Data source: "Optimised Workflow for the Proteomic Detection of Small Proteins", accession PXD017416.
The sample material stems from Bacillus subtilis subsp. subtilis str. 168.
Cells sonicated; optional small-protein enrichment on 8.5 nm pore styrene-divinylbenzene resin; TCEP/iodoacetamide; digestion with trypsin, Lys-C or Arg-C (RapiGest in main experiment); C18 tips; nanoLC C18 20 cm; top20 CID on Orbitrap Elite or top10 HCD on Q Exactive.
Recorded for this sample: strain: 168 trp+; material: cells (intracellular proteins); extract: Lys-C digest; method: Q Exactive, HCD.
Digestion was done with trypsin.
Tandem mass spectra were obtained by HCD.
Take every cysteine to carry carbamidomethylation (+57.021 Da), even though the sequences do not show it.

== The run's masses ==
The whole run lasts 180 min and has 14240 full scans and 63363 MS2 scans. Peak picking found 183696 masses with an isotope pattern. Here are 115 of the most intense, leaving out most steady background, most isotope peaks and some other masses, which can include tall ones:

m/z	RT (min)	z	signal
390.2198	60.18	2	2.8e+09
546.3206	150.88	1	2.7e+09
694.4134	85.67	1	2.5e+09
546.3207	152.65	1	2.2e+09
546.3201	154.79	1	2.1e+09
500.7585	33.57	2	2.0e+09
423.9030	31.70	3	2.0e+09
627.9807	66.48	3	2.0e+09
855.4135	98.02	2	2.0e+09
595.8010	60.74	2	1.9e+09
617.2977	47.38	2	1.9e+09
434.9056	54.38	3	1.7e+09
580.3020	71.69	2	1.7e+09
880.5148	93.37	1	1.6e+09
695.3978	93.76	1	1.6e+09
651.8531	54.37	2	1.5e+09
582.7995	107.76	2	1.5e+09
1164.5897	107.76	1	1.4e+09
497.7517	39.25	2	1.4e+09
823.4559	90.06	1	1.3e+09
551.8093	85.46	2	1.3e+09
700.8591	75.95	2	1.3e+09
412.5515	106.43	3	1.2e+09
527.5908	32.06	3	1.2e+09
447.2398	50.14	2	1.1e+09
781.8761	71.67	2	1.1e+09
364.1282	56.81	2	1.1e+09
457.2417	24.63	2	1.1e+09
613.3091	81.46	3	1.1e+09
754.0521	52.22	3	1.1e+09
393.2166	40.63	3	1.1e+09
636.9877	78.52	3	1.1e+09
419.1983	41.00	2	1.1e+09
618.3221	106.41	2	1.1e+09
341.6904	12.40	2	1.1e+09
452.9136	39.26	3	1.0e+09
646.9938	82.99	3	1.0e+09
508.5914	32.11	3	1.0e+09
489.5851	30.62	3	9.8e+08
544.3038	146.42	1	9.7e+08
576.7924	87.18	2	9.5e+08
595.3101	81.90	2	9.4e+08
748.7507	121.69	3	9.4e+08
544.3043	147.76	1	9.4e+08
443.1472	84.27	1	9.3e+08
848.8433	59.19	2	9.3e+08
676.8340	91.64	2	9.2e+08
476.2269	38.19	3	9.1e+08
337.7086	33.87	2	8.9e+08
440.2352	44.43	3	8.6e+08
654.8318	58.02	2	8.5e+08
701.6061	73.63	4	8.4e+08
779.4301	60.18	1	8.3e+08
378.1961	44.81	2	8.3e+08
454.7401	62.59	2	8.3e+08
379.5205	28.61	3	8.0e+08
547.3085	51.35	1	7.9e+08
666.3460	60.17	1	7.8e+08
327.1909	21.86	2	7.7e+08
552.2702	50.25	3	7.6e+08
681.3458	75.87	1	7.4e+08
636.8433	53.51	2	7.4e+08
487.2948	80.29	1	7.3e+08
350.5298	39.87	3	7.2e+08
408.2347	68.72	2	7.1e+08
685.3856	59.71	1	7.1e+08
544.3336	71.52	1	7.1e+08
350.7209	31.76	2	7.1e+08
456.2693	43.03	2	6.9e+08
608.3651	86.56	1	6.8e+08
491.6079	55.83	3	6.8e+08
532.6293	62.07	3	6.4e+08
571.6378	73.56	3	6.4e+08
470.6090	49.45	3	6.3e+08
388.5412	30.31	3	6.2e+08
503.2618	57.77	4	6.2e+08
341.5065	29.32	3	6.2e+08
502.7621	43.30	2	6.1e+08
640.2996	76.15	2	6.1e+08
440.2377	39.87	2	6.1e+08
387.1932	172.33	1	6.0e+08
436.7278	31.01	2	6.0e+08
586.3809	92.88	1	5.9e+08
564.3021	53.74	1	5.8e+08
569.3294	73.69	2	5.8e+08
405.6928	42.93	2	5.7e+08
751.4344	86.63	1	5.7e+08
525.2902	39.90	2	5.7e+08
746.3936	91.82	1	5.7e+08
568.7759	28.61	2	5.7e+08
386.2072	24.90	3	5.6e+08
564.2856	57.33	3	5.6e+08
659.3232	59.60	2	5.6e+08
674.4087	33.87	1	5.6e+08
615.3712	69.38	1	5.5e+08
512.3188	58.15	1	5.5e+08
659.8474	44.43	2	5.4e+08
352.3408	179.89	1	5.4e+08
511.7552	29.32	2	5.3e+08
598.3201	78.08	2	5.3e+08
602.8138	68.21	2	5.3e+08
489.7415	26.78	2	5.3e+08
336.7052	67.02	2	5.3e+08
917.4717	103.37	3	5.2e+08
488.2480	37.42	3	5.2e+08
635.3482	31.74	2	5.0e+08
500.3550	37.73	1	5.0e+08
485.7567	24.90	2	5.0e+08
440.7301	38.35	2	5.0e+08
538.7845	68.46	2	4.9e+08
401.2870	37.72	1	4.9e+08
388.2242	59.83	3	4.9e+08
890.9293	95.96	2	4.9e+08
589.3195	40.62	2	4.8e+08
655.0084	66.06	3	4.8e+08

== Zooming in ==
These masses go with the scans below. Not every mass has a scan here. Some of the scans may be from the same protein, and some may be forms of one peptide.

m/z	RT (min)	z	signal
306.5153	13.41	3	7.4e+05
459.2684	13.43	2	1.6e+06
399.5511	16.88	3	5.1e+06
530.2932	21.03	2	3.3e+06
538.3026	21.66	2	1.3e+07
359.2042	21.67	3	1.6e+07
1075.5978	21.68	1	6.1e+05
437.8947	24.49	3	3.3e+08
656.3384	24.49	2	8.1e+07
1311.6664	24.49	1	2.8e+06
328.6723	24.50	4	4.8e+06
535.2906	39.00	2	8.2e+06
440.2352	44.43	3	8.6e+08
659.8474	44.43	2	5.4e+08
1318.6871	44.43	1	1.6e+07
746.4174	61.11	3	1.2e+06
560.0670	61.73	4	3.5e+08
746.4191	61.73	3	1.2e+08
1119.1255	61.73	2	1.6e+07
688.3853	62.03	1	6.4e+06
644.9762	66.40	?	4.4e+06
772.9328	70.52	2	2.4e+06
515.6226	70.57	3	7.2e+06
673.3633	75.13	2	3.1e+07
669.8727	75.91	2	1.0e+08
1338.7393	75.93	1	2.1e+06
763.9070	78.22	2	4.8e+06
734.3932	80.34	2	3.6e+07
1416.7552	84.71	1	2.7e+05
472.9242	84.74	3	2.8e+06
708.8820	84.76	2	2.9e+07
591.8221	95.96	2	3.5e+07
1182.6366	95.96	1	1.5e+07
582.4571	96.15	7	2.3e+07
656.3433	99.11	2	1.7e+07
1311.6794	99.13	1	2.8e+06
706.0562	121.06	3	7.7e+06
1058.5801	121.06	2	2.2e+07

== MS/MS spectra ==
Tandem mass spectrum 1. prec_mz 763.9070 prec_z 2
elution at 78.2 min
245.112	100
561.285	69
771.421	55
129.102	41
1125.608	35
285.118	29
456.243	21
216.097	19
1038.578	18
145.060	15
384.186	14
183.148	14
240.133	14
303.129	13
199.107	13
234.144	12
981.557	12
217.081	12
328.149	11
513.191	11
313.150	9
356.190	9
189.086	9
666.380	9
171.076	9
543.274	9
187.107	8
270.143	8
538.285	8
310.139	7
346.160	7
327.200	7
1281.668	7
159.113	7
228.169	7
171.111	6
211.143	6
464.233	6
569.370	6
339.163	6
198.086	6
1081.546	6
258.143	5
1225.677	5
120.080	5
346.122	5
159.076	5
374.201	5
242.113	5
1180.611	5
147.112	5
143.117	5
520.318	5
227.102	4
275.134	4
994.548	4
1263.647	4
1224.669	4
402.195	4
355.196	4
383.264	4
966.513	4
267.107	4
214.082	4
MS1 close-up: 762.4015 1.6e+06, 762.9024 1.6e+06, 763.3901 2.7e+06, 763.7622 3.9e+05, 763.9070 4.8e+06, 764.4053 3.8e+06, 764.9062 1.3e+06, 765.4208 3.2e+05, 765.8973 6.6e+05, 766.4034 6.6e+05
ID: SGASVSGPIPLPTEKS (confidence 99%)
Protein: Small ribosomal subunit protein uS10 (rpsJ, P21471)
Peaks accounted for: 145.060 b2, 159.076 int(AS), 159.113 int(SV-CO), 171.111 int(PT-CO), 183.148 int(PI-CO), 187.107 int(SV), 198.086 b3-H2O, 199.107 int(PT), 211.143 int(PI), 216.097 b3, 234.144 y2, 240.133 int(EK-H2O), 242.113 int(SGP), 258.143 int(EK), 275.134 a4, 285.118 b4-H2O, 303.129 b4, 310.139 int(PTE-H2O), 328.149 int(PTE), 346.160 y3-NH3, 355.196 int(SGPI), 374.201 a5, 384.186 b5-H2O, 402.195 b5, 456.243 int(PTEK), 464.233 y4, 538.285 int(PLPTE), 543.274 y5-H2O, 561.285 y5, 666.380 int(PLPTEK), 771.421 y7, 966.513 b11, 981.557 y9, 1038.578 y10, 1125.608 y11, 1224.669 y12, 1225.677 y12 iso1

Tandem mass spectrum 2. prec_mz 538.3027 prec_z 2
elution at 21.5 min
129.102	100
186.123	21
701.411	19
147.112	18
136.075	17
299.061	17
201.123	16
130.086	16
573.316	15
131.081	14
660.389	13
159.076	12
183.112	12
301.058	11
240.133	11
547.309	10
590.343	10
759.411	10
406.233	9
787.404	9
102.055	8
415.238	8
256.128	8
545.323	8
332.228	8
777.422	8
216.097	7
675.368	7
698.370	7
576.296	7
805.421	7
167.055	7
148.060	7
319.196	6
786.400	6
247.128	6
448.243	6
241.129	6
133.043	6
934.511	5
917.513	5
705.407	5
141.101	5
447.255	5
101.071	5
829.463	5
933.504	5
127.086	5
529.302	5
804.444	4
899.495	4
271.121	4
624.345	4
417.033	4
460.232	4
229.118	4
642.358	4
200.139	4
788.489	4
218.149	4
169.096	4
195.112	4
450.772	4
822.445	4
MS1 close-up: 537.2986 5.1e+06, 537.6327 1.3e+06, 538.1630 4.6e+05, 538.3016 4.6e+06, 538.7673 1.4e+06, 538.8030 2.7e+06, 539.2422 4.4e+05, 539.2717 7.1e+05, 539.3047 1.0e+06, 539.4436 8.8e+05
ID: SAEKIVETAK (confidence 99%)
Protein: Small ribosomal subunit protein uS10 (rpsJ, P21471)
Peaks accounted for: 102.055 Imm-E, 129.102 y1-H2O, 130.086 y1-NH3, 131.081 a2, 147.112 y1, 159.076 b2, 200.139 y2-H2O, 201.123 y2-NH3, 218.149 y2, 319.196 y3, 448.243 y4, 529.302 b5, 547.309 y5, 660.389 y6, 788.489 y7, 917.513 y8

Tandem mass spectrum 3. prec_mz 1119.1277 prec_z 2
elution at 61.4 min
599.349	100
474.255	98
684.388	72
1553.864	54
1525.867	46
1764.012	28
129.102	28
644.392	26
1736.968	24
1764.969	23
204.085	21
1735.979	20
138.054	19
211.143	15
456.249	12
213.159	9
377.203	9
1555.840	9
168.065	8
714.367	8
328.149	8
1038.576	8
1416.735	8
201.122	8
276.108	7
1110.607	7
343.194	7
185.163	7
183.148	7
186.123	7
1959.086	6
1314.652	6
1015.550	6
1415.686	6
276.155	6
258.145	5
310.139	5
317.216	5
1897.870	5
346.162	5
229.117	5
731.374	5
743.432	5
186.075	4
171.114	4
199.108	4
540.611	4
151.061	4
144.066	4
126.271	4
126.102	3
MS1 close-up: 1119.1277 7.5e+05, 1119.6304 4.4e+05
ID: IVETAKRSGASVSGPIPLPTEK (confidence 90%)
Protein: Small ribosomal subunit protein uS10 (rpsJ, P21471)
Peaks accounted for: 129.102 y1-H2O, 185.163 a2, 213.159 b2, 258.145 y2-H2O, 276.155 y2, 310.139 int(PTE-H2O), 328.149 int(PTE), 377.203 y3, 456.249 y4-H2O, 474.255 y4, 684.388 y6, 1038.576 y10, 1110.607 parent-NH3++, 1525.867 a16, 1553.864 b16, 1764.012 b18

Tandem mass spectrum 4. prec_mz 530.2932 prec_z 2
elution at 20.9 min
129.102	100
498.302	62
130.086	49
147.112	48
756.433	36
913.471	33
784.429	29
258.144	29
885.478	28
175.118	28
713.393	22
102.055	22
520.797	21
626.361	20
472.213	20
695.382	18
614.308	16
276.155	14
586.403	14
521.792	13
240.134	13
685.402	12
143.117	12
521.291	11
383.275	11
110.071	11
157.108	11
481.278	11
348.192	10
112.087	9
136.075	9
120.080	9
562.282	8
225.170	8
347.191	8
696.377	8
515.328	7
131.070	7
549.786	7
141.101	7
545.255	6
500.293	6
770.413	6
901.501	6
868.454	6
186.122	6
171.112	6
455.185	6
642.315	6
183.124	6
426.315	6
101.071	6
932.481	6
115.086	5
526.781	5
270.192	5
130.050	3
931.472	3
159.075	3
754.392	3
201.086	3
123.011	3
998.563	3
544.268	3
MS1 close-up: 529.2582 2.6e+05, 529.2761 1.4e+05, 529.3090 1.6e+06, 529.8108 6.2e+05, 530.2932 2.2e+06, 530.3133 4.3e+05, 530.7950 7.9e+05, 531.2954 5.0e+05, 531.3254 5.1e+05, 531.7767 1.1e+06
ID: RILDQSAEK (confidence 99%)
Protein: Small ribosomal subunit protein uS10 (rpsJ, P21471)
Peaks accounted for: 101.071 Imm-Q, 102.055 Imm-E, 112.087 Imm-R-NH3, 129.102 y1-H2O, 130.086 y1-NH3, 147.112 y1, 159.075 int(SA), 201.086 int(AE), 258.144 y2-H2O, 270.192 b2, 276.155 y2, 347.191 y3, 348.192 b6-H2O++, 383.275 b3, 481.278 b4-NH3, 498.302 b4, 521.291 parent-H2O++, 521.792 parent-H2O++ iso1, 544.268 y5-H2O, 545.255 y5-NH3, 562.282 y5, 626.361 b5, 685.402 a6, 695.382 b6-H2O, 713.393 b6, 756.433 a7, 784.429 b7, 885.478 a8, 913.471 b8

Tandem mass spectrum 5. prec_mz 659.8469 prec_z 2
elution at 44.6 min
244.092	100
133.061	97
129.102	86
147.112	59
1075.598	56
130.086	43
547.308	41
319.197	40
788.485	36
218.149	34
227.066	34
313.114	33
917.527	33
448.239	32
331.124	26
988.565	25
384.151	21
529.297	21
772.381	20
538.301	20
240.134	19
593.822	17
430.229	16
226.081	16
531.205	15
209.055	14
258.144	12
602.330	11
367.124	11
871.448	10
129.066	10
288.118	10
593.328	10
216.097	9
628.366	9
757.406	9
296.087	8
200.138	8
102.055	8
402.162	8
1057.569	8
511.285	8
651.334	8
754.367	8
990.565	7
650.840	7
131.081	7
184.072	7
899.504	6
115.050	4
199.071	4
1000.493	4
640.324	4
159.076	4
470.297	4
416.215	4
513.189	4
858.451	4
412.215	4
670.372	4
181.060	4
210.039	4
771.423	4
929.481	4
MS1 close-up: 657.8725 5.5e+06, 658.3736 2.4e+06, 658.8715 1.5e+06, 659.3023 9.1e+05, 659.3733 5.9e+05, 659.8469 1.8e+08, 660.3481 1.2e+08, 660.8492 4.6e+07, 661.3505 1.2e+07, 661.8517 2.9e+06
Against scan 2, the neutral mass is about 243.09 Da heavier. Recurring here: that scan's y1, y2, y3, y4, y5, y7 and y8. Moved by the same mass: that scan's b2 to 402.162 (b4 here), b5 to 772.381 (b7 here).
ID: DQSAEKIVETAK (confidence 99%)
Protein: Small ribosomal subunit protein uS10 (rpsJ, P21471)
Peaks accounted for: 102.055 Imm-E, 129.102 y1-H2O, 130.086 y1-NH3, 131.081 int(SA-CO), 147.112 y1, 159.076 int(SA), 200.138 y2-H2O, 216.097 a2, 218.149 y2, 226.081 b2-H2O, 227.066 b2-NH3, 240.134 int(EK-H2O), 244.092 b2, 258.144 int(EK), 288.118 int(SAE), 313.114 b3-H2O, 319.197 y3, 331.124 b3, 384.151 b4-H2O, 402.162 b4, 416.215 int(SAEK), 430.229 y4-H2O, 448.239 y4, 470.297 int(EKIV), 513.189 b5-H2O, 529.297 y5-H2O, 531.205 b5, 538.301 y10++, 547.308 y5, 593.328 y11-H2O++, 593.822 y11-NH3++, 602.330 y11++, 650.840 parent-H2O++, 651.334 parent-NH3++, 754.367 b7-H2O, 772.381 b7, 788.485 y7, 871.448 b8, 917.527 y8, 988.565 y9, 1000.493 b9, 1075.598 y10

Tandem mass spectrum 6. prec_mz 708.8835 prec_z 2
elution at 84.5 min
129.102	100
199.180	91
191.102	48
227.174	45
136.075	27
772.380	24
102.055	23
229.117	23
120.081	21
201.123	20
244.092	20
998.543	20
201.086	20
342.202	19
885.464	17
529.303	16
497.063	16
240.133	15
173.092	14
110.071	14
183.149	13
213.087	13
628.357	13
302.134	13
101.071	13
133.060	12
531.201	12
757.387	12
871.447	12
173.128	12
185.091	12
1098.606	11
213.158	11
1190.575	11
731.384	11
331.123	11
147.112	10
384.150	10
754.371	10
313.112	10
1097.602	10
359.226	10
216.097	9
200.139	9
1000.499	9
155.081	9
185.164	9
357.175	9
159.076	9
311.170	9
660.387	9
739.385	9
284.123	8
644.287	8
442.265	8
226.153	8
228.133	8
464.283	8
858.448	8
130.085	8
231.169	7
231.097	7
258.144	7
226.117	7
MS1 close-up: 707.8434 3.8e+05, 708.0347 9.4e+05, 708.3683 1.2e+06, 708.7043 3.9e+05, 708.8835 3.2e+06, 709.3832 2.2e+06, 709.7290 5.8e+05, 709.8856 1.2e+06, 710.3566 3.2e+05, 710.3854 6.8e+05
ID: ILDQSAEKIVETA (confidence 99%)
Protein: Small ribosomal subunit protein uS10 (rpsJ, P21471)
Peaks accounted for: 101.071 Imm-Q, 102.055 Imm-E, 173.092 y2-H2O, 191.102 y2, 199.180 a2, 227.174 b2, 302.134 y3-H2O, 313.112 int(DQS-H2O), 331.123 int(DQS), 342.202 b3, 357.175 int(LDQ), 442.265 int(AEKI), 660.387 y6, 757.387 b7, 885.464 b8, 998.543 b9, 1097.602 b10, 1098.606 b10 iso1, 1190.575 y11

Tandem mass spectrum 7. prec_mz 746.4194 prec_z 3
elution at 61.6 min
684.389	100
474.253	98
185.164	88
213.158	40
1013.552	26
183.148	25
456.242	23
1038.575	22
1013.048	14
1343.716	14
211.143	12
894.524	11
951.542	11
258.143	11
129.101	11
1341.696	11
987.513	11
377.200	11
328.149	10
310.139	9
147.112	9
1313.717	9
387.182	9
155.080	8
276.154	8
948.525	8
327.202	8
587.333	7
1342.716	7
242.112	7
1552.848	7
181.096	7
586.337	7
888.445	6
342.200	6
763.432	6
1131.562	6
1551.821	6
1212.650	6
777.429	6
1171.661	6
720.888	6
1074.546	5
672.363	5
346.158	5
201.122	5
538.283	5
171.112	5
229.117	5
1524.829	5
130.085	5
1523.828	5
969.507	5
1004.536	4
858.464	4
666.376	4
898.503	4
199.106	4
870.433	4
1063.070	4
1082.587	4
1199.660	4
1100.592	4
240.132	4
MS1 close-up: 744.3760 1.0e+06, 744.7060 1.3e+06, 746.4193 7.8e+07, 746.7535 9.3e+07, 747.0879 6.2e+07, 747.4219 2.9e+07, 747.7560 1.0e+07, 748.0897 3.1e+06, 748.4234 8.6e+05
The same neutral mass as scan 3, at another charge and at about the same time. Shared peaks include that scan's b2, y2, y3, y4, y6 and y10.
ID: IVETAKRSGASVSGPIPLPTEK (confidence 99%)
Protein: Small ribosomal subunit protein uS10 (rpsJ, P21471)
Peaks accounted for: 129.101 y1-H2O, 130.085 y1-NH3, 147.112 y1, 155.080 int(GP), 171.112 int(PT-CO), 181.096 int(PT-H2O), 183.148 int(PI-CO), 185.164 a2, 199.106 int(PT), 211.143 int(PI), 213.158 b2, 229.117 y4-NH3++, 242.112 int(SGP), 258.143 y2-H2O, 276.154 y2, 310.139 int(PTE-H2O), 328.149 int(PTE), 342.200 b3, 377.200 y3, 456.242 y4-H2O, 474.253 y4, 538.283 int(PLPTE), 587.333 y5, 666.376 y6-H2O, 672.363 b14++, 684.389 y6, 720.888 b15++, 777.429 b16++, 894.524 y8, 948.525 y19++, 951.542 y9, 1004.536 y20-NH3++, 1013.048 y20++, 1013.552 y20++ iso1, 1038.575 y10, 1082.587 b11-H2O, 1100.592 b11, 1199.660 b12, 1343.716 b14

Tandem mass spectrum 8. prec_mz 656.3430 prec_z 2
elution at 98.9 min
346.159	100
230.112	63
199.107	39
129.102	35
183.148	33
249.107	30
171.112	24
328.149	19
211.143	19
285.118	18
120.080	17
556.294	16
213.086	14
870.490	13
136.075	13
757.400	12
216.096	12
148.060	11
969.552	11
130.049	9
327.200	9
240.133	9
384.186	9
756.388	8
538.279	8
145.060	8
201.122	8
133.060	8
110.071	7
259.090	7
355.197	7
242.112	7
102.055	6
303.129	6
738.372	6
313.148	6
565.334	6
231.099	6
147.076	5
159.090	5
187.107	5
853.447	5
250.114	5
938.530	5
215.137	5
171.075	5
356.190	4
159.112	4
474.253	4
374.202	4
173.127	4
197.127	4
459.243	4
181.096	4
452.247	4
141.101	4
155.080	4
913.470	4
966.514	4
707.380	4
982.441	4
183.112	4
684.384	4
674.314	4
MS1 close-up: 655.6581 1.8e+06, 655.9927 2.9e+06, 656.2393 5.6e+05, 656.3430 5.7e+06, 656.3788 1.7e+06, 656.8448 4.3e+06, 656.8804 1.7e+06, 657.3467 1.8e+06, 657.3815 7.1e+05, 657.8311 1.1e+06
Compared with scan 1, this peptide measures about 215.13 Da lighter. The peaks in common include scan 1's b2, b3, b4 and b11. Moved by the same mass: that scan's y4 to 249.107 (y2 here), y5 to 346.159 (y3 here), y7 to 556.294 (y5 here).
ID: SGASVSGPIPLPTE (confidence 99%)
Protein: Small ribosomal subunit protein uS10 (rpsJ, P21471)
Peaks accounted for: 102.055 Imm-E, 130.049 y1-H2O, 145.060 b2, 148.060 y1, 216.096 b3, 231.099 y2-H2O, 242.112 int(SGP), 249.107 y2, 285.118 b4-H2O, 303.129 b4, 328.149 y3-H2O, 346.159 y3, 355.197 int(SGPI), 384.186 b5-H2O, 459.243 y4, 538.279 y5-H2O, 556.294 y5, 738.372 b9-H2O, 756.388 b9, 938.530 a11, 966.514 b11

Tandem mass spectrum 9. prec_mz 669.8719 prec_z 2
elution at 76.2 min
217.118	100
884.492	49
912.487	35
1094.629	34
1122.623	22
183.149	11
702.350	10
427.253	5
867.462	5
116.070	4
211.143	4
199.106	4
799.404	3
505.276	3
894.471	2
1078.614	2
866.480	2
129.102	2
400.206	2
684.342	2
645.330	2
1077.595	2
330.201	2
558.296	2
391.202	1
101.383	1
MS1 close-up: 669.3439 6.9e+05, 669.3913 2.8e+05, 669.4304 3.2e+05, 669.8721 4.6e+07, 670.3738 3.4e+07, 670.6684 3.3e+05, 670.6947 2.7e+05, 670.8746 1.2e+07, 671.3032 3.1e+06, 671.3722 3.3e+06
ID: RSGASVSGPIPLPT (confidence 99%)
Protein: Small ribosomal subunit protein uS10 (rpsJ, P21471)
Peaks accounted for: 183.149 int(PI-CO), 199.106 y2-H2O, 211.143 int(PI), 217.118 y2, 330.201 y3, 391.202 b9-H2O++, 400.206 b9++, 427.253 y4, 505.276 b11++, 558.296 b6, 645.330 b7, 684.342 b8-H2O, 702.350 b8, 799.404 b9, 884.492 a10, 894.471 b10-H2O, 912.487 b10, 1077.595 y12-H2O, 1094.629 a12, 1122.623 b12

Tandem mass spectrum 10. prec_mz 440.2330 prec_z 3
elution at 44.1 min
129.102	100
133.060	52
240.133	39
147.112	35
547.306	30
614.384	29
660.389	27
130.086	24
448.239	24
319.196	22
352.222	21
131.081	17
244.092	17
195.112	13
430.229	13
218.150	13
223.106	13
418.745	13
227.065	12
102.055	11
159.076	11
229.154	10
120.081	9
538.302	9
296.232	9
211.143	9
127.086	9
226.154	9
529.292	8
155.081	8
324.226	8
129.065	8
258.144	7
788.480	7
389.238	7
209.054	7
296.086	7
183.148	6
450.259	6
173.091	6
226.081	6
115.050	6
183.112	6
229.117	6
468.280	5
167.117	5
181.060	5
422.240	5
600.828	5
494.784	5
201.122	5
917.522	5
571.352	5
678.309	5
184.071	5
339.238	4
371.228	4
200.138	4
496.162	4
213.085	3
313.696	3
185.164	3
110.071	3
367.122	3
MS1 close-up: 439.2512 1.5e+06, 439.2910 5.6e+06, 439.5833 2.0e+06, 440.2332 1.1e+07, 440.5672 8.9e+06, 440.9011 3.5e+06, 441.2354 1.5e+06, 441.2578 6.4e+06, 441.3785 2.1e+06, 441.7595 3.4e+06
The same neutral mass as scan 5, at another charge and at about the same time. The peaks in common include that scan's y1, y2, y3, y4, y5, y7, y8 and y10++.
ID: DQSAEKIVETAK (confidence 99%)
Protein: Small ribosomal subunit protein uS10 (rpsJ, P21471)
Peaks accounted for: 102.055 Imm-E, 129.102 y1-H2O, 130.086 y1-NH3, 147.112 y1, 200.138 y2-H2O, 201.122 y2-NH3, 218.150 y2, 226.081 b2-H2O, 227.065 b2-NH3, 244.092 b2, 319.196 y3, 371.228 int(EKI), 430.229 y4-H2O, 448.239 y4, 450.259 y8-H2O++, 494.784 y9++, 529.292 y5-H2O, 538.302 y10++, 547.306 y5, 660.389 y6, 788.480 y7, 917.522 y8

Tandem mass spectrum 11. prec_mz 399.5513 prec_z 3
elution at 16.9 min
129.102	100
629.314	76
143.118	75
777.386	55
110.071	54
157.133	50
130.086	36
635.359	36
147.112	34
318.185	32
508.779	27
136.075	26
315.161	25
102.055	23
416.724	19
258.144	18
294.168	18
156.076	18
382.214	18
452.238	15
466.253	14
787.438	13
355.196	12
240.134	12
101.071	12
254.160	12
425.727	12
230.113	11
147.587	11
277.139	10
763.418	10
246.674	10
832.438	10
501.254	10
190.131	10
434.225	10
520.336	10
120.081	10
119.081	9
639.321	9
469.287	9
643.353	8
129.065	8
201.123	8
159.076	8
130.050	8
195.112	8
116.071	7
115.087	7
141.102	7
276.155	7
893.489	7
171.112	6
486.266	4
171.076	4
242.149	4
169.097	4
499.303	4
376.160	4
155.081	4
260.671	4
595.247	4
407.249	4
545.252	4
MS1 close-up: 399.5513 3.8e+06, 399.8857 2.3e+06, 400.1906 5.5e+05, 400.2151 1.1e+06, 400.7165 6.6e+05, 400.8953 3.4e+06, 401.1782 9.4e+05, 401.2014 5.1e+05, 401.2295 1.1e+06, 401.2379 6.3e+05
Compared with scan 4, the neutral mass is about 137.06 Da heavier. The peaks in common include that scan's y1 and y2. Moved by the same mass: scan 4's b2 to 407.249 (b3 here), b3 to 520.336 (b4 here), b4 to 635.359 (b5 here), b5 to 763.418 (b6 here).
ID: HRILDQSAEK (confidence 99%)
Protein: Small ribosomal subunit protein uS10 (rpsJ, P21471)
Peaks accounted for: 101.071 Imm-Q, 102.055 Imm-E, 110.071 Imm-H, 129.102 y1-H2O, 130.086 y1-NH3, 147.112 y1, 147.587 b2++, 258.144 y2-H2O, 260.671 b4++, 276.155 y2, 277.139 b2-NH3, 294.168 b2, 318.185 b5++, 382.214 b6++, 407.249 b3, 416.724 b7-H2O++, 425.727 b7++, 434.225 y4, 452.238 y8++, 520.336 b4, 545.252 y5-NH3, 635.359 b5, 763.418 b6, 832.438 b7-H2O

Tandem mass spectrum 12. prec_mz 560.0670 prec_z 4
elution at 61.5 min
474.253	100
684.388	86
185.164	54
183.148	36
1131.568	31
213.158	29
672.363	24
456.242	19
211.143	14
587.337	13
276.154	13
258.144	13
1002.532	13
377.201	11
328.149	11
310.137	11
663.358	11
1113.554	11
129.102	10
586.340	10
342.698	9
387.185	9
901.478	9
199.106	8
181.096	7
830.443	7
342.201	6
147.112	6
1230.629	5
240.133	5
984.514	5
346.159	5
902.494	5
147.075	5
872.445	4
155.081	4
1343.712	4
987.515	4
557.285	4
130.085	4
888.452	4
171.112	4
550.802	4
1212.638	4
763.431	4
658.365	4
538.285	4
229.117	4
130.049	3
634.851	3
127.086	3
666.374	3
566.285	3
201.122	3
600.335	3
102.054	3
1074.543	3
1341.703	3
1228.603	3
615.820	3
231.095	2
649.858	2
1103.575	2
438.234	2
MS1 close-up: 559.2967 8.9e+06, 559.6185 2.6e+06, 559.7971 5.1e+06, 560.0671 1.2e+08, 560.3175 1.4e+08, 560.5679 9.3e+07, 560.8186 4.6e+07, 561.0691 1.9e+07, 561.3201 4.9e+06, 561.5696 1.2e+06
The same neutral mass as scan 3, in a different charge state and at about the same time. Shared peaks include scan 3's b2, y2, y3, y4 and y6.
ID: IVETAKRSGASVSGPIPLPTEK (confidence 99%)
Protein: Small ribosomal subunit protein uS10 (rpsJ, P21471)
Peaks accounted for: 102.054 Imm-E, 127.086 int(GP-CO), 129.102 y1-H2O, 130.085 y1-NH3, 147.112 y1, 155.081 int(GP), 171.112 int(PT-CO), 181.096 int(PT-H2O), 183.148 int(PI-CO), 185.164 a2, 199.106 int(PT), 211.143 int(PI), 213.158 b2, 229.117 y4-NH3++, 231.095 int(ET), 258.144 y2-H2O, 276.154 y2, 310.137 int(PTE-H2O), 328.149 int(PTE), 342.201 b3, 342.698 y6++, 377.201 y3, 456.242 y4-H2O, 474.253 y4, 538.285 int(PLPTE), 550.802 b11++, 587.337 y5, 600.335 b12++, 634.851 b13-H2O++, 663.358 b14-H2O++, 666.374 y6-H2O, 672.363 b14++, 684.388 y6, 1343.712 b14

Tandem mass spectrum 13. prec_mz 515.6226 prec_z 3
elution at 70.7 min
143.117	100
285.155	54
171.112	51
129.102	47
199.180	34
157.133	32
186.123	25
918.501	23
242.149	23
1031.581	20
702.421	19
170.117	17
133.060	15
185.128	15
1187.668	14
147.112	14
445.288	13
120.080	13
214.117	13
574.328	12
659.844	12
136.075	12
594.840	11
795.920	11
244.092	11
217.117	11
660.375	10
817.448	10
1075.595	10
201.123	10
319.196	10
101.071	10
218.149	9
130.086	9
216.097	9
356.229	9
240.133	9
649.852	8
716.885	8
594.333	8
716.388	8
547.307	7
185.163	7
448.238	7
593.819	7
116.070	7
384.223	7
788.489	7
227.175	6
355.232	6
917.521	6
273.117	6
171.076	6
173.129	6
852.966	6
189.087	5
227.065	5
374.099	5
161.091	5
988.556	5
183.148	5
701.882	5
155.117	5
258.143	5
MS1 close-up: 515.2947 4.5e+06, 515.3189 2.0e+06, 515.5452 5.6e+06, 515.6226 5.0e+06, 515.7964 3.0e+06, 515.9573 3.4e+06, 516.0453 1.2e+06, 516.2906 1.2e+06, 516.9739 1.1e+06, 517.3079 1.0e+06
Compared with scan 6, this peptide measures about 128.09 Da heavier. The peaks in common include that scan's b2. Moved by the same mass: that scan's y2 to 319.196 (y3 here), y6 to 788.489 (y7 here).
ID: ILDQSAEKIVETAK (confidence 99%)
Protein: Small ribosomal subunit protein uS10 (rpsJ, P21471)
Peaks accounted for: 101.071 Imm-Q, 129.102 y1-H2O, 130.086 y1-NH3, 147.112 y1, 199.180 a2, 201.123 y2-NH3, 218.149 y2, 227.175 b2, 319.196 y3, 448.238 y4, 547.307 y5, 593.819 y11-NH3++, 659.844 y12++, 716.388 y13++, 716.885 y13++ iso1, 788.489 y7, 917.521 y8, 988.556 y9, 1075.595 y10

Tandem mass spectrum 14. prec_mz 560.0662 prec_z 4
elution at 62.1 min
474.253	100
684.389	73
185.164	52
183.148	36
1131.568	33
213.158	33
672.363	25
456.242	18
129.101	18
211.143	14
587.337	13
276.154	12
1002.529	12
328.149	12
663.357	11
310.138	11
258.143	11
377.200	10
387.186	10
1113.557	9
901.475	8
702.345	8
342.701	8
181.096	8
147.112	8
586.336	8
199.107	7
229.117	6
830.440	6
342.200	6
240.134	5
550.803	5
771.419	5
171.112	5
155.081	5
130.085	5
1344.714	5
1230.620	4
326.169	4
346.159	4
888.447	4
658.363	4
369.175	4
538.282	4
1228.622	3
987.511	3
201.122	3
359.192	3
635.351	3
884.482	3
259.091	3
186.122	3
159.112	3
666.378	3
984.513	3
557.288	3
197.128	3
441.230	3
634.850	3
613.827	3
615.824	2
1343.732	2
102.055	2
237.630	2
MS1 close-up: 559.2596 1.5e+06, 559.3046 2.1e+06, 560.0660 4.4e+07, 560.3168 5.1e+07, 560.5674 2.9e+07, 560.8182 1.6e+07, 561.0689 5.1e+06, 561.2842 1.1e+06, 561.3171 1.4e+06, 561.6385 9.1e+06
The same neutral mass as scan 7, at another charge and at about the same time. Shared peaks include scan 7's b3, b14++, y1, y2, y3, y4, y5 and y6.
ID: IVETAKRSGASVSGPIPLPTEK (confidence 90%)
Protein: Small ribosomal subunit protein uS10 (rpsJ, P21471)
Peaks accounted for: 102.055 Imm-E, 129.101 y1-H2O, 130.085 y1-NH3, 147.112 y1, 155.081 int(GP), 171.112 int(PT-CO), 181.096 int(PT-H2O), 183.148 int(PI-CO), 185.164 a2, 199.107 int(PT), 211.143 int(PI), 213.158 b2, 229.117 y4-NH3++, 237.630 y4++, 258.143 y2-H2O, 276.154 y2, 310.138 int(PTE-H2O), 328.149 int(PTE), 342.200 b3, 342.701 y6++, 359.192 y3-H2O, 377.200 y3, 441.230 int(LPTE), 456.242 y4-H2O, 474.253 y4, 538.282 int(PLPTE), 550.803 b11++, 587.337 y5, 634.850 b13-H2O++, 635.351 b13-H2O++ iso1, 663.357 b14-H2O++, 666.378 y6-H2O, 672.363 b14++, 684.389 y6

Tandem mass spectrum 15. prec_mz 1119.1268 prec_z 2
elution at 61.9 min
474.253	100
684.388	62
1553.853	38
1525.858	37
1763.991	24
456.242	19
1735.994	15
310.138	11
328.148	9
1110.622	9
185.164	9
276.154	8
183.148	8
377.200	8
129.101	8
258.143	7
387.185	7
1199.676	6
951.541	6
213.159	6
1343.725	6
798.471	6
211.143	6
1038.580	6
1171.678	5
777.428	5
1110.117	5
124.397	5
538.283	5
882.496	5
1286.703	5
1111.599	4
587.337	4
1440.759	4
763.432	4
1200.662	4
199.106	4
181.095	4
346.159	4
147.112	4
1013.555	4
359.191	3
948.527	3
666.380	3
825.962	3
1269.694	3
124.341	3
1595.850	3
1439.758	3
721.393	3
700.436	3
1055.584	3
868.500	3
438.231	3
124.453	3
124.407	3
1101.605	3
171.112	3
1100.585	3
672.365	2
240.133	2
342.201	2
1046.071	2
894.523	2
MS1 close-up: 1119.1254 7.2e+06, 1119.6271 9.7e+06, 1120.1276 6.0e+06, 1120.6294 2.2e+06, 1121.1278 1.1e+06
Same neutral mass as scan 12, in a different charge state and at about the same time. Recurring here: scan 12's b14, b14++, y1, y2, y3, y4, y5 and y6.
ID: IVETAKRSGASVSGPIPLPTEK (confidence 99%)
Protein: Small ribosomal subunit protein uS10 (rpsJ, P21471)
Peaks accounted for: 129.101 y1-H2O, 147.112 y1, 171.112 int(PT-CO), 181.095 int(PT-H2O), 183.148 int(PI-CO), 185.164 a2, 199.106 int(PT), 211.143 int(PI), 213.159 b2, 258.143 y2-H2O, 276.154 y2, 310.138 int(PTE-H2O), 328.148 int(PTE), 342.201 b3, 359.191 y3-H2O, 377.200 y3, 456.242 y4-H2O, 474.253 y4, 538.283 int(PLPTE), 587.337 y5, 666.380 y6-H2O, 672.365 b14++, 684.388 y6, 777.428 b16++, 798.471 b7, 825.962 b17++, 868.500 b8-NH3, 882.496 b18++, 894.523 y8, 948.527 y19++, 951.541 y9, 1013.555 b10, 1038.580 y10, 1046.071 b21++, 1100.585 b11, 1110.117 parent-H2O++, 1110.622 parent-NH3++, 1171.678 a12, 1199.676 b12, 1269.694 b13-NH3, 1286.703 b13, 1343.725 b14, 1439.758 y15, 1440.759 b15, 1525.858 a16, 1553.853 b16, 1595.850 y16, 1735.994 a18, 1763.991 b18

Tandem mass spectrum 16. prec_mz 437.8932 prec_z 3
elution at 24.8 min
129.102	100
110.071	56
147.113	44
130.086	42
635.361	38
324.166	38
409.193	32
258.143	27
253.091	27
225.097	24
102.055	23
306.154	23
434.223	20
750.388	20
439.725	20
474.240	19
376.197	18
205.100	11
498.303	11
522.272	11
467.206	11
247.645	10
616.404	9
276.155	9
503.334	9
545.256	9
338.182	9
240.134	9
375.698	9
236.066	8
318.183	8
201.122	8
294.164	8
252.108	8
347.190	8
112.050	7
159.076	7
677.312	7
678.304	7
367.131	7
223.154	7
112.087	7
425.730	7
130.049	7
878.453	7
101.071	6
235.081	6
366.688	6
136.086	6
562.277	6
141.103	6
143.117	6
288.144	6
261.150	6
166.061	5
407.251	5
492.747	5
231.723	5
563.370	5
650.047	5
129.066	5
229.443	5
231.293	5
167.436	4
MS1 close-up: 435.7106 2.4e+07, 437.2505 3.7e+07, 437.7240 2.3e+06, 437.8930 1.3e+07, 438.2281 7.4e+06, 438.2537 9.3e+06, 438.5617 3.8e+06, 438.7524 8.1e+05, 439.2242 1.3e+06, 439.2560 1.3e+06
Compared with scan 11, the neutral mass is about 115.03 Da heavier. Recurring here: that scan's y1, y2 and y4. Shifted by that mass, divided by the ion's charge: scan 11's b2 to 409.193 (b3 here), b2++ to 205.100 (b3++ here), b3 to 522.272 (b4 here), b4 to 635.361 (b5 here), b4++ to 318.183 (b5++ here).
ID: DHRILDQSAEK (confidence 99%)
Protein: Small ribosomal subunit protein uS10 (rpsJ, P21471)
Peaks accounted for: 101.071 Imm-Q, 102.055 Imm-E, 110.071 Imm-H, 112.087 Imm-R-NH3, 129.102 y1-H2O, 130.086 y1-NH3, 147.113 y1, 159.076 int(SA), 205.100 b3++, 225.097 a2, 235.081 b2-H2O, 253.091 b2, 258.143 y2-H2O, 276.155 y2, 294.164 int(HR), 318.183 b5++, 347.190 y3, 366.688 b6-H2O++, 375.698 b6++, 407.251 int(HRI), 409.193 b3, 434.223 y4, 439.725 b7++, 474.240 b8-H2O++, 498.303 int(RILD), 522.272 b4, 545.256 y5-NH3, 562.277 y5, 635.361 b5, 677.312 y6, 750.388 b6, 878.453 b7

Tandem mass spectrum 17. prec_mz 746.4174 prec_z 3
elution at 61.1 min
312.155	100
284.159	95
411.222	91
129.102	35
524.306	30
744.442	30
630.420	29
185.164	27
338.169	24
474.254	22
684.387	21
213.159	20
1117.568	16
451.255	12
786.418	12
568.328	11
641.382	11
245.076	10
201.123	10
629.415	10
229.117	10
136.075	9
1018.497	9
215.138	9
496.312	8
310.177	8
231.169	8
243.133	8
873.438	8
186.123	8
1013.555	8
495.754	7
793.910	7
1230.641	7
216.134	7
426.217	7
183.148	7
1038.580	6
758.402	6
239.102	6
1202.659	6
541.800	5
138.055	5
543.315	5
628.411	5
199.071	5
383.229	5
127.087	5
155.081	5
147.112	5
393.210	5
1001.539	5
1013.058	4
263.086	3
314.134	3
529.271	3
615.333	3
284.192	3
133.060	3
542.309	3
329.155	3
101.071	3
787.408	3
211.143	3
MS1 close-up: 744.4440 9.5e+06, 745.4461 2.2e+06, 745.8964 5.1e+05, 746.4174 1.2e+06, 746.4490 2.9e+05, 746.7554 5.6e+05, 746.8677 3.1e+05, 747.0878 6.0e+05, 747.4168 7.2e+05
Same neutral mass as scan 14, at another charge. The peaks in common include scan 14's b2, y1, y4 and y6.
ID: IVETAKRSGASVSGPIPLPTEK (confidence 90%)
Protein: Small ribosomal subunit protein uS10 (rpsJ, P21471)
Peaks accounted for: 129.102 y1-H2O, 147.112 y1, 185.164 a2, 213.159 b2, 229.117 y4-NH3++, 474.254 y4, 541.800 b11-H2O++, 684.387 y6, 1013.058 y20++, 1013.555 y20++ iso1, 1038.580 y10

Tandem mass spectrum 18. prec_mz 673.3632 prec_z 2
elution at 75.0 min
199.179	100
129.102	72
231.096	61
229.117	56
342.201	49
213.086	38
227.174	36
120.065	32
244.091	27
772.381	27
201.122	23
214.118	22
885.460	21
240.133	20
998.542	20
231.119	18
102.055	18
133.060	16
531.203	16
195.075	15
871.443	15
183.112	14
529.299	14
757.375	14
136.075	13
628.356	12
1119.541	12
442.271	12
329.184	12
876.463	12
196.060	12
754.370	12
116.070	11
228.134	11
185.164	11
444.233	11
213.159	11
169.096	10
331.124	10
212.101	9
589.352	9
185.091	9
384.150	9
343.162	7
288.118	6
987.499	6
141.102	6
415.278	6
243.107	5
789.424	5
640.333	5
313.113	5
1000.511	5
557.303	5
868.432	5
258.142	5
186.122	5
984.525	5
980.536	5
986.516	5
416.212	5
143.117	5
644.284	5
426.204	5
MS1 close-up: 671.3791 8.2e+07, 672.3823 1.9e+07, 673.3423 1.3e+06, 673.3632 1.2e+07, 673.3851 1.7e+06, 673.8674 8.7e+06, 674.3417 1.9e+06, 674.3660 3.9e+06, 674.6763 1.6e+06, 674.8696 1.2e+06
Relative to scan 6, this peptide measures about 71.04 Da lighter. The peaks in common include that scan's b2, b3, b7, b8 and b9. Shifted by that mass: scan 6's y2 to 120.065 (y1 here), y6 to 589.352 (y5 here), y11 to 1119.541 (y10 here).
ID: ILDQSAEKIVET (confidence 99%)
Protein: Small ribosomal subunit protein uS10 (rpsJ, P21471)
Peaks accounted for: 102.055 y1-H2O, 120.065 y1, 199.179 a2, 227.174 b2, 231.096 y2-H2O, 288.118 int(SAE), 313.113 int(DQS-H2O), 331.124 int(DQS), 342.201 b3, 416.212 int(SAEK), 589.352 y5, 757.375 b7, 789.424 y7, 868.432 b8-NH3, 876.463 y8, 885.460 b8, 980.536 b9-H2O, 986.516 y9-H2O, 987.499 y9-NH3, 998.542 b9, 1119.541 y10

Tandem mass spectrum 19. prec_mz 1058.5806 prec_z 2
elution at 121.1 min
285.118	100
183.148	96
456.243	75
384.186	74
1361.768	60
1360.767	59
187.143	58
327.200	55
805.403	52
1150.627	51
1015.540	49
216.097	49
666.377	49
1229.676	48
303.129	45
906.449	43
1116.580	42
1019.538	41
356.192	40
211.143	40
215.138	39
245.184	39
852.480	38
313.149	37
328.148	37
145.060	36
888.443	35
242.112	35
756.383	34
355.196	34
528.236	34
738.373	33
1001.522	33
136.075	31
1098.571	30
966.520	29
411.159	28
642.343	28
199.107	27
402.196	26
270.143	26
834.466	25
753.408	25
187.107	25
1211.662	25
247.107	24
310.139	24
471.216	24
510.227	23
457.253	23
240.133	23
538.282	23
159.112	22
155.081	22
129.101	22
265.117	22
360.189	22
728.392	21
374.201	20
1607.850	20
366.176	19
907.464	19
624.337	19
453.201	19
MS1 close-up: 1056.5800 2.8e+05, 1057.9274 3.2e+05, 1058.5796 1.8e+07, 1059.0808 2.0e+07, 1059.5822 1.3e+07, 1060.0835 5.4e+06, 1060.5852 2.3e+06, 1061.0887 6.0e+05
Relative to scan 1, this peptide measures about 589.35 Da heavier. Recurring here: scan 1's b2, b3, b4, b5 and b11. Moved by the same mass: scan 1's y5 to 1150.627 (y10 here), y7 to 1360.767 (y12 here).
ID: SGASVSGPIPLPTEKSVYTIL (confidence 90%)
Protein: Small ribosomal subunit protein uS10 (rpsJ, P21471)
Peaks accounted for: 136.075 Imm-Y, 145.060 b2, 216.097 b3, 242.112 int(SGP), 245.184 y2, 285.118 b4-H2O, 303.129 b4, 310.139 int(PTE-H2O), 328.148 int(PTE), 355.196 int(SGPI), 374.201 a5, 384.186 b5-H2O, 402.196 b5, 456.243 int(PTEK), 471.216 b6-H2O, 528.236 b7-H2O, 538.282 int(PLPTE), 642.343 int(PTEKSV), 666.377 int(PLPTEK), 728.392 a9, 738.373 b9-H2O, 756.383 b9, 966.520 b11, 1150.627 y10, 1360.767 y12, 1361.768 y12 iso1, 1607.850 b17

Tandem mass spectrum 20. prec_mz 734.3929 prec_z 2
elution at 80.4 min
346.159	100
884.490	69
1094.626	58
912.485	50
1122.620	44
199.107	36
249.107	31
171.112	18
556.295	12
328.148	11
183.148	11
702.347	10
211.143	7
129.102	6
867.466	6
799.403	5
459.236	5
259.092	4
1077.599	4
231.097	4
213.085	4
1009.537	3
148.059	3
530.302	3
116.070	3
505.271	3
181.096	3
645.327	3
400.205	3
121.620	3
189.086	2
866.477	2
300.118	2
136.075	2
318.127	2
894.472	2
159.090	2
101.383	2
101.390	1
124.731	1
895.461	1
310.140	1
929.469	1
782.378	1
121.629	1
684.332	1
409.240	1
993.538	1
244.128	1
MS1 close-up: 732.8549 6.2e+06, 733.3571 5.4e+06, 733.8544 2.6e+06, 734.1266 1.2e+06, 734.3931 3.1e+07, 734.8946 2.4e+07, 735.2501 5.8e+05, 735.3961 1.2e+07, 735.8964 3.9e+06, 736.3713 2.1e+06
Compared with scan 9, this peptide measures about 129.04 Da heavier. Recurring here: that scan's b7, b8, b9, b9++, b10, b11++ and b12. Moved by the same mass: scan 9's y2 to 346.159 (y3 here), y4 to 556.295 (y5 here).
ID: RSGASVSGPIPLPTE (confidence 98%)
Protein: Small ribosomal subunit protein uS10 (rpsJ, P21471)
Peaks accounted for: 148.059 y1, 171.112 int(PT-CO), 181.096 int(PT-H2O), 183.148 int(PI-CO), 199.107 int(PT), 211.143 int(PI), 231.097 y2-H2O, 244.128 int(VSG), 249.107 y2, 328.148 y3-H2O, 346.159 y3, 400.205 b9++, 409.240 int(PLPT), 505.271 b11++, 556.295 y5, 645.327 b7, 684.332 b8-H2O, 702.347 b8, 782.378 b9-NH3, 799.403 b9, 884.490 a10, 894.472 b10-H2O, 895.461 b10-NH3, 912.485 b10, 1009.537 b11, 1094.626 a12, 1122.620 b12

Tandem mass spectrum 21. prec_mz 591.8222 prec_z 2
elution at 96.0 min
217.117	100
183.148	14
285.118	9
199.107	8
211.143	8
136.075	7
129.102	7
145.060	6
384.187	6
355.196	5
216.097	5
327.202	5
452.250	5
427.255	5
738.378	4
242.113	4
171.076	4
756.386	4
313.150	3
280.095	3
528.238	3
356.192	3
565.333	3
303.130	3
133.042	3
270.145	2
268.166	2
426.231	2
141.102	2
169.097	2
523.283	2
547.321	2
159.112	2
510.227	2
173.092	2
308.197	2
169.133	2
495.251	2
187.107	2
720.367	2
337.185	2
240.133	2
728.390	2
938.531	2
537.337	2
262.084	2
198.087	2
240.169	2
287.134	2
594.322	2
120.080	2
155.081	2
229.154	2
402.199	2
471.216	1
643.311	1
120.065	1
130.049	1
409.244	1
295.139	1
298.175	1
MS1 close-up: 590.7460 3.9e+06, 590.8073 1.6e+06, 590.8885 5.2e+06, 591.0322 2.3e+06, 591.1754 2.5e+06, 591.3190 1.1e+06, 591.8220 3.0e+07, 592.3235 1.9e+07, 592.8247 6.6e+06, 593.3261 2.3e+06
Compared with scan 8, the neutral mass is about 129.04 Da lighter. The peaks in common include that scan's b2, b3, b4 and b9. Moved by the same mass: that scan's y2 to 120.065 (y1 here), y3 to 217.117 (y2 here), y5 to 427.255 (y4 here).
ID: SGASVSGPIPLPT (confidence 99%)
Protein: Small ribosomal subunit protein uS10 (rpsJ, P21471)
Peaks accounted for: 120.065 y1, 145.060 b2, 155.081 int(GP), 159.112 int(SV-CO), 169.097 int(SV-H2O), 183.148 int(PI-CO), 187.107 int(SV), 198.087 b3-H2O, 199.107 y2-H2O, 211.143 int(PI), 216.097 b3, 217.117 y2, 242.113 int(SGP), 268.166 int(GPI), 285.118 b4-H2O, 303.130 b4, 308.197 int(PIP), 355.196 int(SGPI), 384.187 b5-H2O, 402.199 b5, 409.244 y4-H2O, 427.255 y4, 471.216 b6-H2O, 528.238 b7-H2O, 643.311 b8, 728.390 a9, 738.378 b9-H2O, 756.386 b9

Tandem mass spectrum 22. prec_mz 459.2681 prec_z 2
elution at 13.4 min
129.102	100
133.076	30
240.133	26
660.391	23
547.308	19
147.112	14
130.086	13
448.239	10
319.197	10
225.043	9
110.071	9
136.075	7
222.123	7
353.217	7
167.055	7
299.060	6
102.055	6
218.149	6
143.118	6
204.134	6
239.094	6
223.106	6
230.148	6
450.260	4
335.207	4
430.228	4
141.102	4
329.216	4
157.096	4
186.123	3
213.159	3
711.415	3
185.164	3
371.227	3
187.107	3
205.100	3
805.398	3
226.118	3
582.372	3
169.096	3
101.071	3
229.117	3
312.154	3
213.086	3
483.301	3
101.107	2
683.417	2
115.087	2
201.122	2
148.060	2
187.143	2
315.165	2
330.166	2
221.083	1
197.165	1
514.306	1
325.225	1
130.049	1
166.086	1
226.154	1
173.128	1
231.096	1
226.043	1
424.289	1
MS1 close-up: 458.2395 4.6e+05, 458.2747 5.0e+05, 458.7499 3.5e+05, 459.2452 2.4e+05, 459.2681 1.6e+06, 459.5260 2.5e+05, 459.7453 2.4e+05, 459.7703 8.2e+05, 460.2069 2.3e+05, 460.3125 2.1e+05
Against scan 2, the neutral mass is about 158.07 Da lighter. Recurring here: that scan's y1, y2, y3, y4, y5 and y6. Moved by the same mass: that scan's b5 to 371.227 (b3 here).
ID: EKIVETAK (confidence 99%)
Protein: Small ribosomal subunit protein uS10 (rpsJ, P21471)
Peaks accounted for: 101.107 Imm-K, 102.055 a1, 129.102 y1-H2O, 130.086 y1-NH3, 147.112 y1, 201.122 y2-NH3, 218.149 y2, 230.148 a2, 240.133 b2-H2O, 312.154 int(VET-H2O), 319.197 y3, 330.166 int(VET), 353.217 b3-H2O, 371.227 b3, 430.228 y4-H2O, 448.239 y4, 450.260 parent-H2O++, 547.308 y5, 660.391 y6

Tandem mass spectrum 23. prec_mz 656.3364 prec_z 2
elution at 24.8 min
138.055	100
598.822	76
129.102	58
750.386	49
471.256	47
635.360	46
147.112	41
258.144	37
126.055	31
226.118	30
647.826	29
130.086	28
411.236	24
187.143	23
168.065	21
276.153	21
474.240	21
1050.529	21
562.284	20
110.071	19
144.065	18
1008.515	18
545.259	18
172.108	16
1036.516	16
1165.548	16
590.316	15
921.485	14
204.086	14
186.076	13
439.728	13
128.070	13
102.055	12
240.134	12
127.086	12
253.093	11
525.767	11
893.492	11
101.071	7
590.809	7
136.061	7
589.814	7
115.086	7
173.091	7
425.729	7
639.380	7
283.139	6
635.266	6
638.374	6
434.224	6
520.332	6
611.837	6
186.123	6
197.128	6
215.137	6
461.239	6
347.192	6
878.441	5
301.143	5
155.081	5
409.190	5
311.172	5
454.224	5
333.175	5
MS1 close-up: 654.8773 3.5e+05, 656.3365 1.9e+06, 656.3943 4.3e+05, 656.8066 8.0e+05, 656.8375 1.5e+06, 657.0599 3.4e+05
The same neutral mass as scan 16, at another charge and at about the same time. Shared peaks include scan 16's b6, b7, b7++, y1, y2, y3, y4 and y5.
ID: DHRILDQSAEK (confidence 99%)
Protein: Small ribosomal subunit protein uS10 (rpsJ, P21471)
Peaks accounted for: 101.071 Imm-Q, 102.055 Imm-E, 110.071 Imm-H, 129.102 y1-H2O, 130.086 y1-NH3, 147.112 y1, 253.093 b2, 258.144 y2-H2O, 276.153 y2, 347.192 y3, 409.190 b3, 434.224 y4, 439.728 b7++, 474.240 b8-H2O++, 520.332 int(HRIL), 545.259 y5-NH3, 562.284 y5, 589.814 y10-H2O++, 598.822 y10++, 635.360 b5, 647.826 parent-NH3++, 750.386 b6, 878.441 b7, 1008.515 a9, 1036.516 b9, 1165.548 b10

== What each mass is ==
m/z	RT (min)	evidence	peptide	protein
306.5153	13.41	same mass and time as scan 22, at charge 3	EKIVETAK	rpsJ
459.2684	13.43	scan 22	EKIVETAK	rpsJ
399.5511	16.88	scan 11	HRILDQSAEK	rpsJ
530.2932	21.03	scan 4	RILDQSAEK	rpsJ
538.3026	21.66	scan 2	SAEKIVETAK	rpsJ
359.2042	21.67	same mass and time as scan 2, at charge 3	SAEKIVETAK	rpsJ
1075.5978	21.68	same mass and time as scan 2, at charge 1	SAEKIVETAK	rpsJ
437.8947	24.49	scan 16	DHRILDQSAEK	rpsJ
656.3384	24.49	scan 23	DHRILDQSAEK	rpsJ
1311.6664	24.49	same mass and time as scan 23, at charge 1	DHRILDQSAEK	rpsJ
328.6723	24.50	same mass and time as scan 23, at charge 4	DHRILDQSAEK	rpsJ
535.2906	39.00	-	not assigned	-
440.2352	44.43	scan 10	DQSAEKIVETAK	rpsJ
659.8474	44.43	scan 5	DQSAEKIVETAK	rpsJ
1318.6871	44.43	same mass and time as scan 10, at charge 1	DQSAEKIVETAK	rpsJ
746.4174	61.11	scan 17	IVETAKRSGASVSGPIPLPTEK	rpsJ
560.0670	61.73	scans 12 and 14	IVETAKRSGASVSGPIPLPTEK	rpsJ
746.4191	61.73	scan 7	IVETAKRSGASVSGPIPLPTEK	rpsJ
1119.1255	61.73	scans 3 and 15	IVETAKRSGASVSGPIPLPTEK	rpsJ
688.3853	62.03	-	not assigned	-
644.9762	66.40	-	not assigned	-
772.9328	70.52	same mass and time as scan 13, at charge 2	ILDQSAEKIVETAK	rpsJ
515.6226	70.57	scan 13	ILDQSAEKIVETAK	rpsJ
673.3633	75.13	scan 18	ILDQSAEKIVET	rpsJ
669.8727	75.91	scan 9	RSGASVSGPIPLPT	rpsJ
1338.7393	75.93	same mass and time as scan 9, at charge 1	RSGASVSGPIPLPT	rpsJ
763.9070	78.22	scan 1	SGASVSGPIPLPTEKS	rpsJ
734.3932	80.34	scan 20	RSGASVSGPIPLPTE	rpsJ
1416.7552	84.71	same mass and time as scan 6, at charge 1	ILDQSAEKIVETA	rpsJ
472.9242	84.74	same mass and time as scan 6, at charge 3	ILDQSAEKIVETA	rpsJ
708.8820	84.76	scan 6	ILDQSAEKIVETA	rpsJ
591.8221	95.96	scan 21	SGASVSGPIPLPT	rpsJ
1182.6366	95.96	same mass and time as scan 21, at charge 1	SGASVSGPIPLPT	rpsJ
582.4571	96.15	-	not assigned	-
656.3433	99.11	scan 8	SGASVSGPIPLPTE	rpsJ
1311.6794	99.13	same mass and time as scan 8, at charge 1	SGASVSGPIPLPTE	rpsJ
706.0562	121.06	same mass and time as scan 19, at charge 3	SGASVSGPIPLPTEKSVYTIL	rpsJ
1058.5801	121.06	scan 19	SGASVSGPIPLPTEKSVYTIL	rpsJ

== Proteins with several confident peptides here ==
- Scans 1, 2, 3, 4, 5, 6, 7, 8, 9, 10, 11, 12, 13, 14, 15, 16, 17, 18, 19, 20, 21, 22 and 23: 16 peptides of Small ribosomal subunit protein uS10 (rpsJ, P21471). These scans cover residues 14-52 of its 102 residues.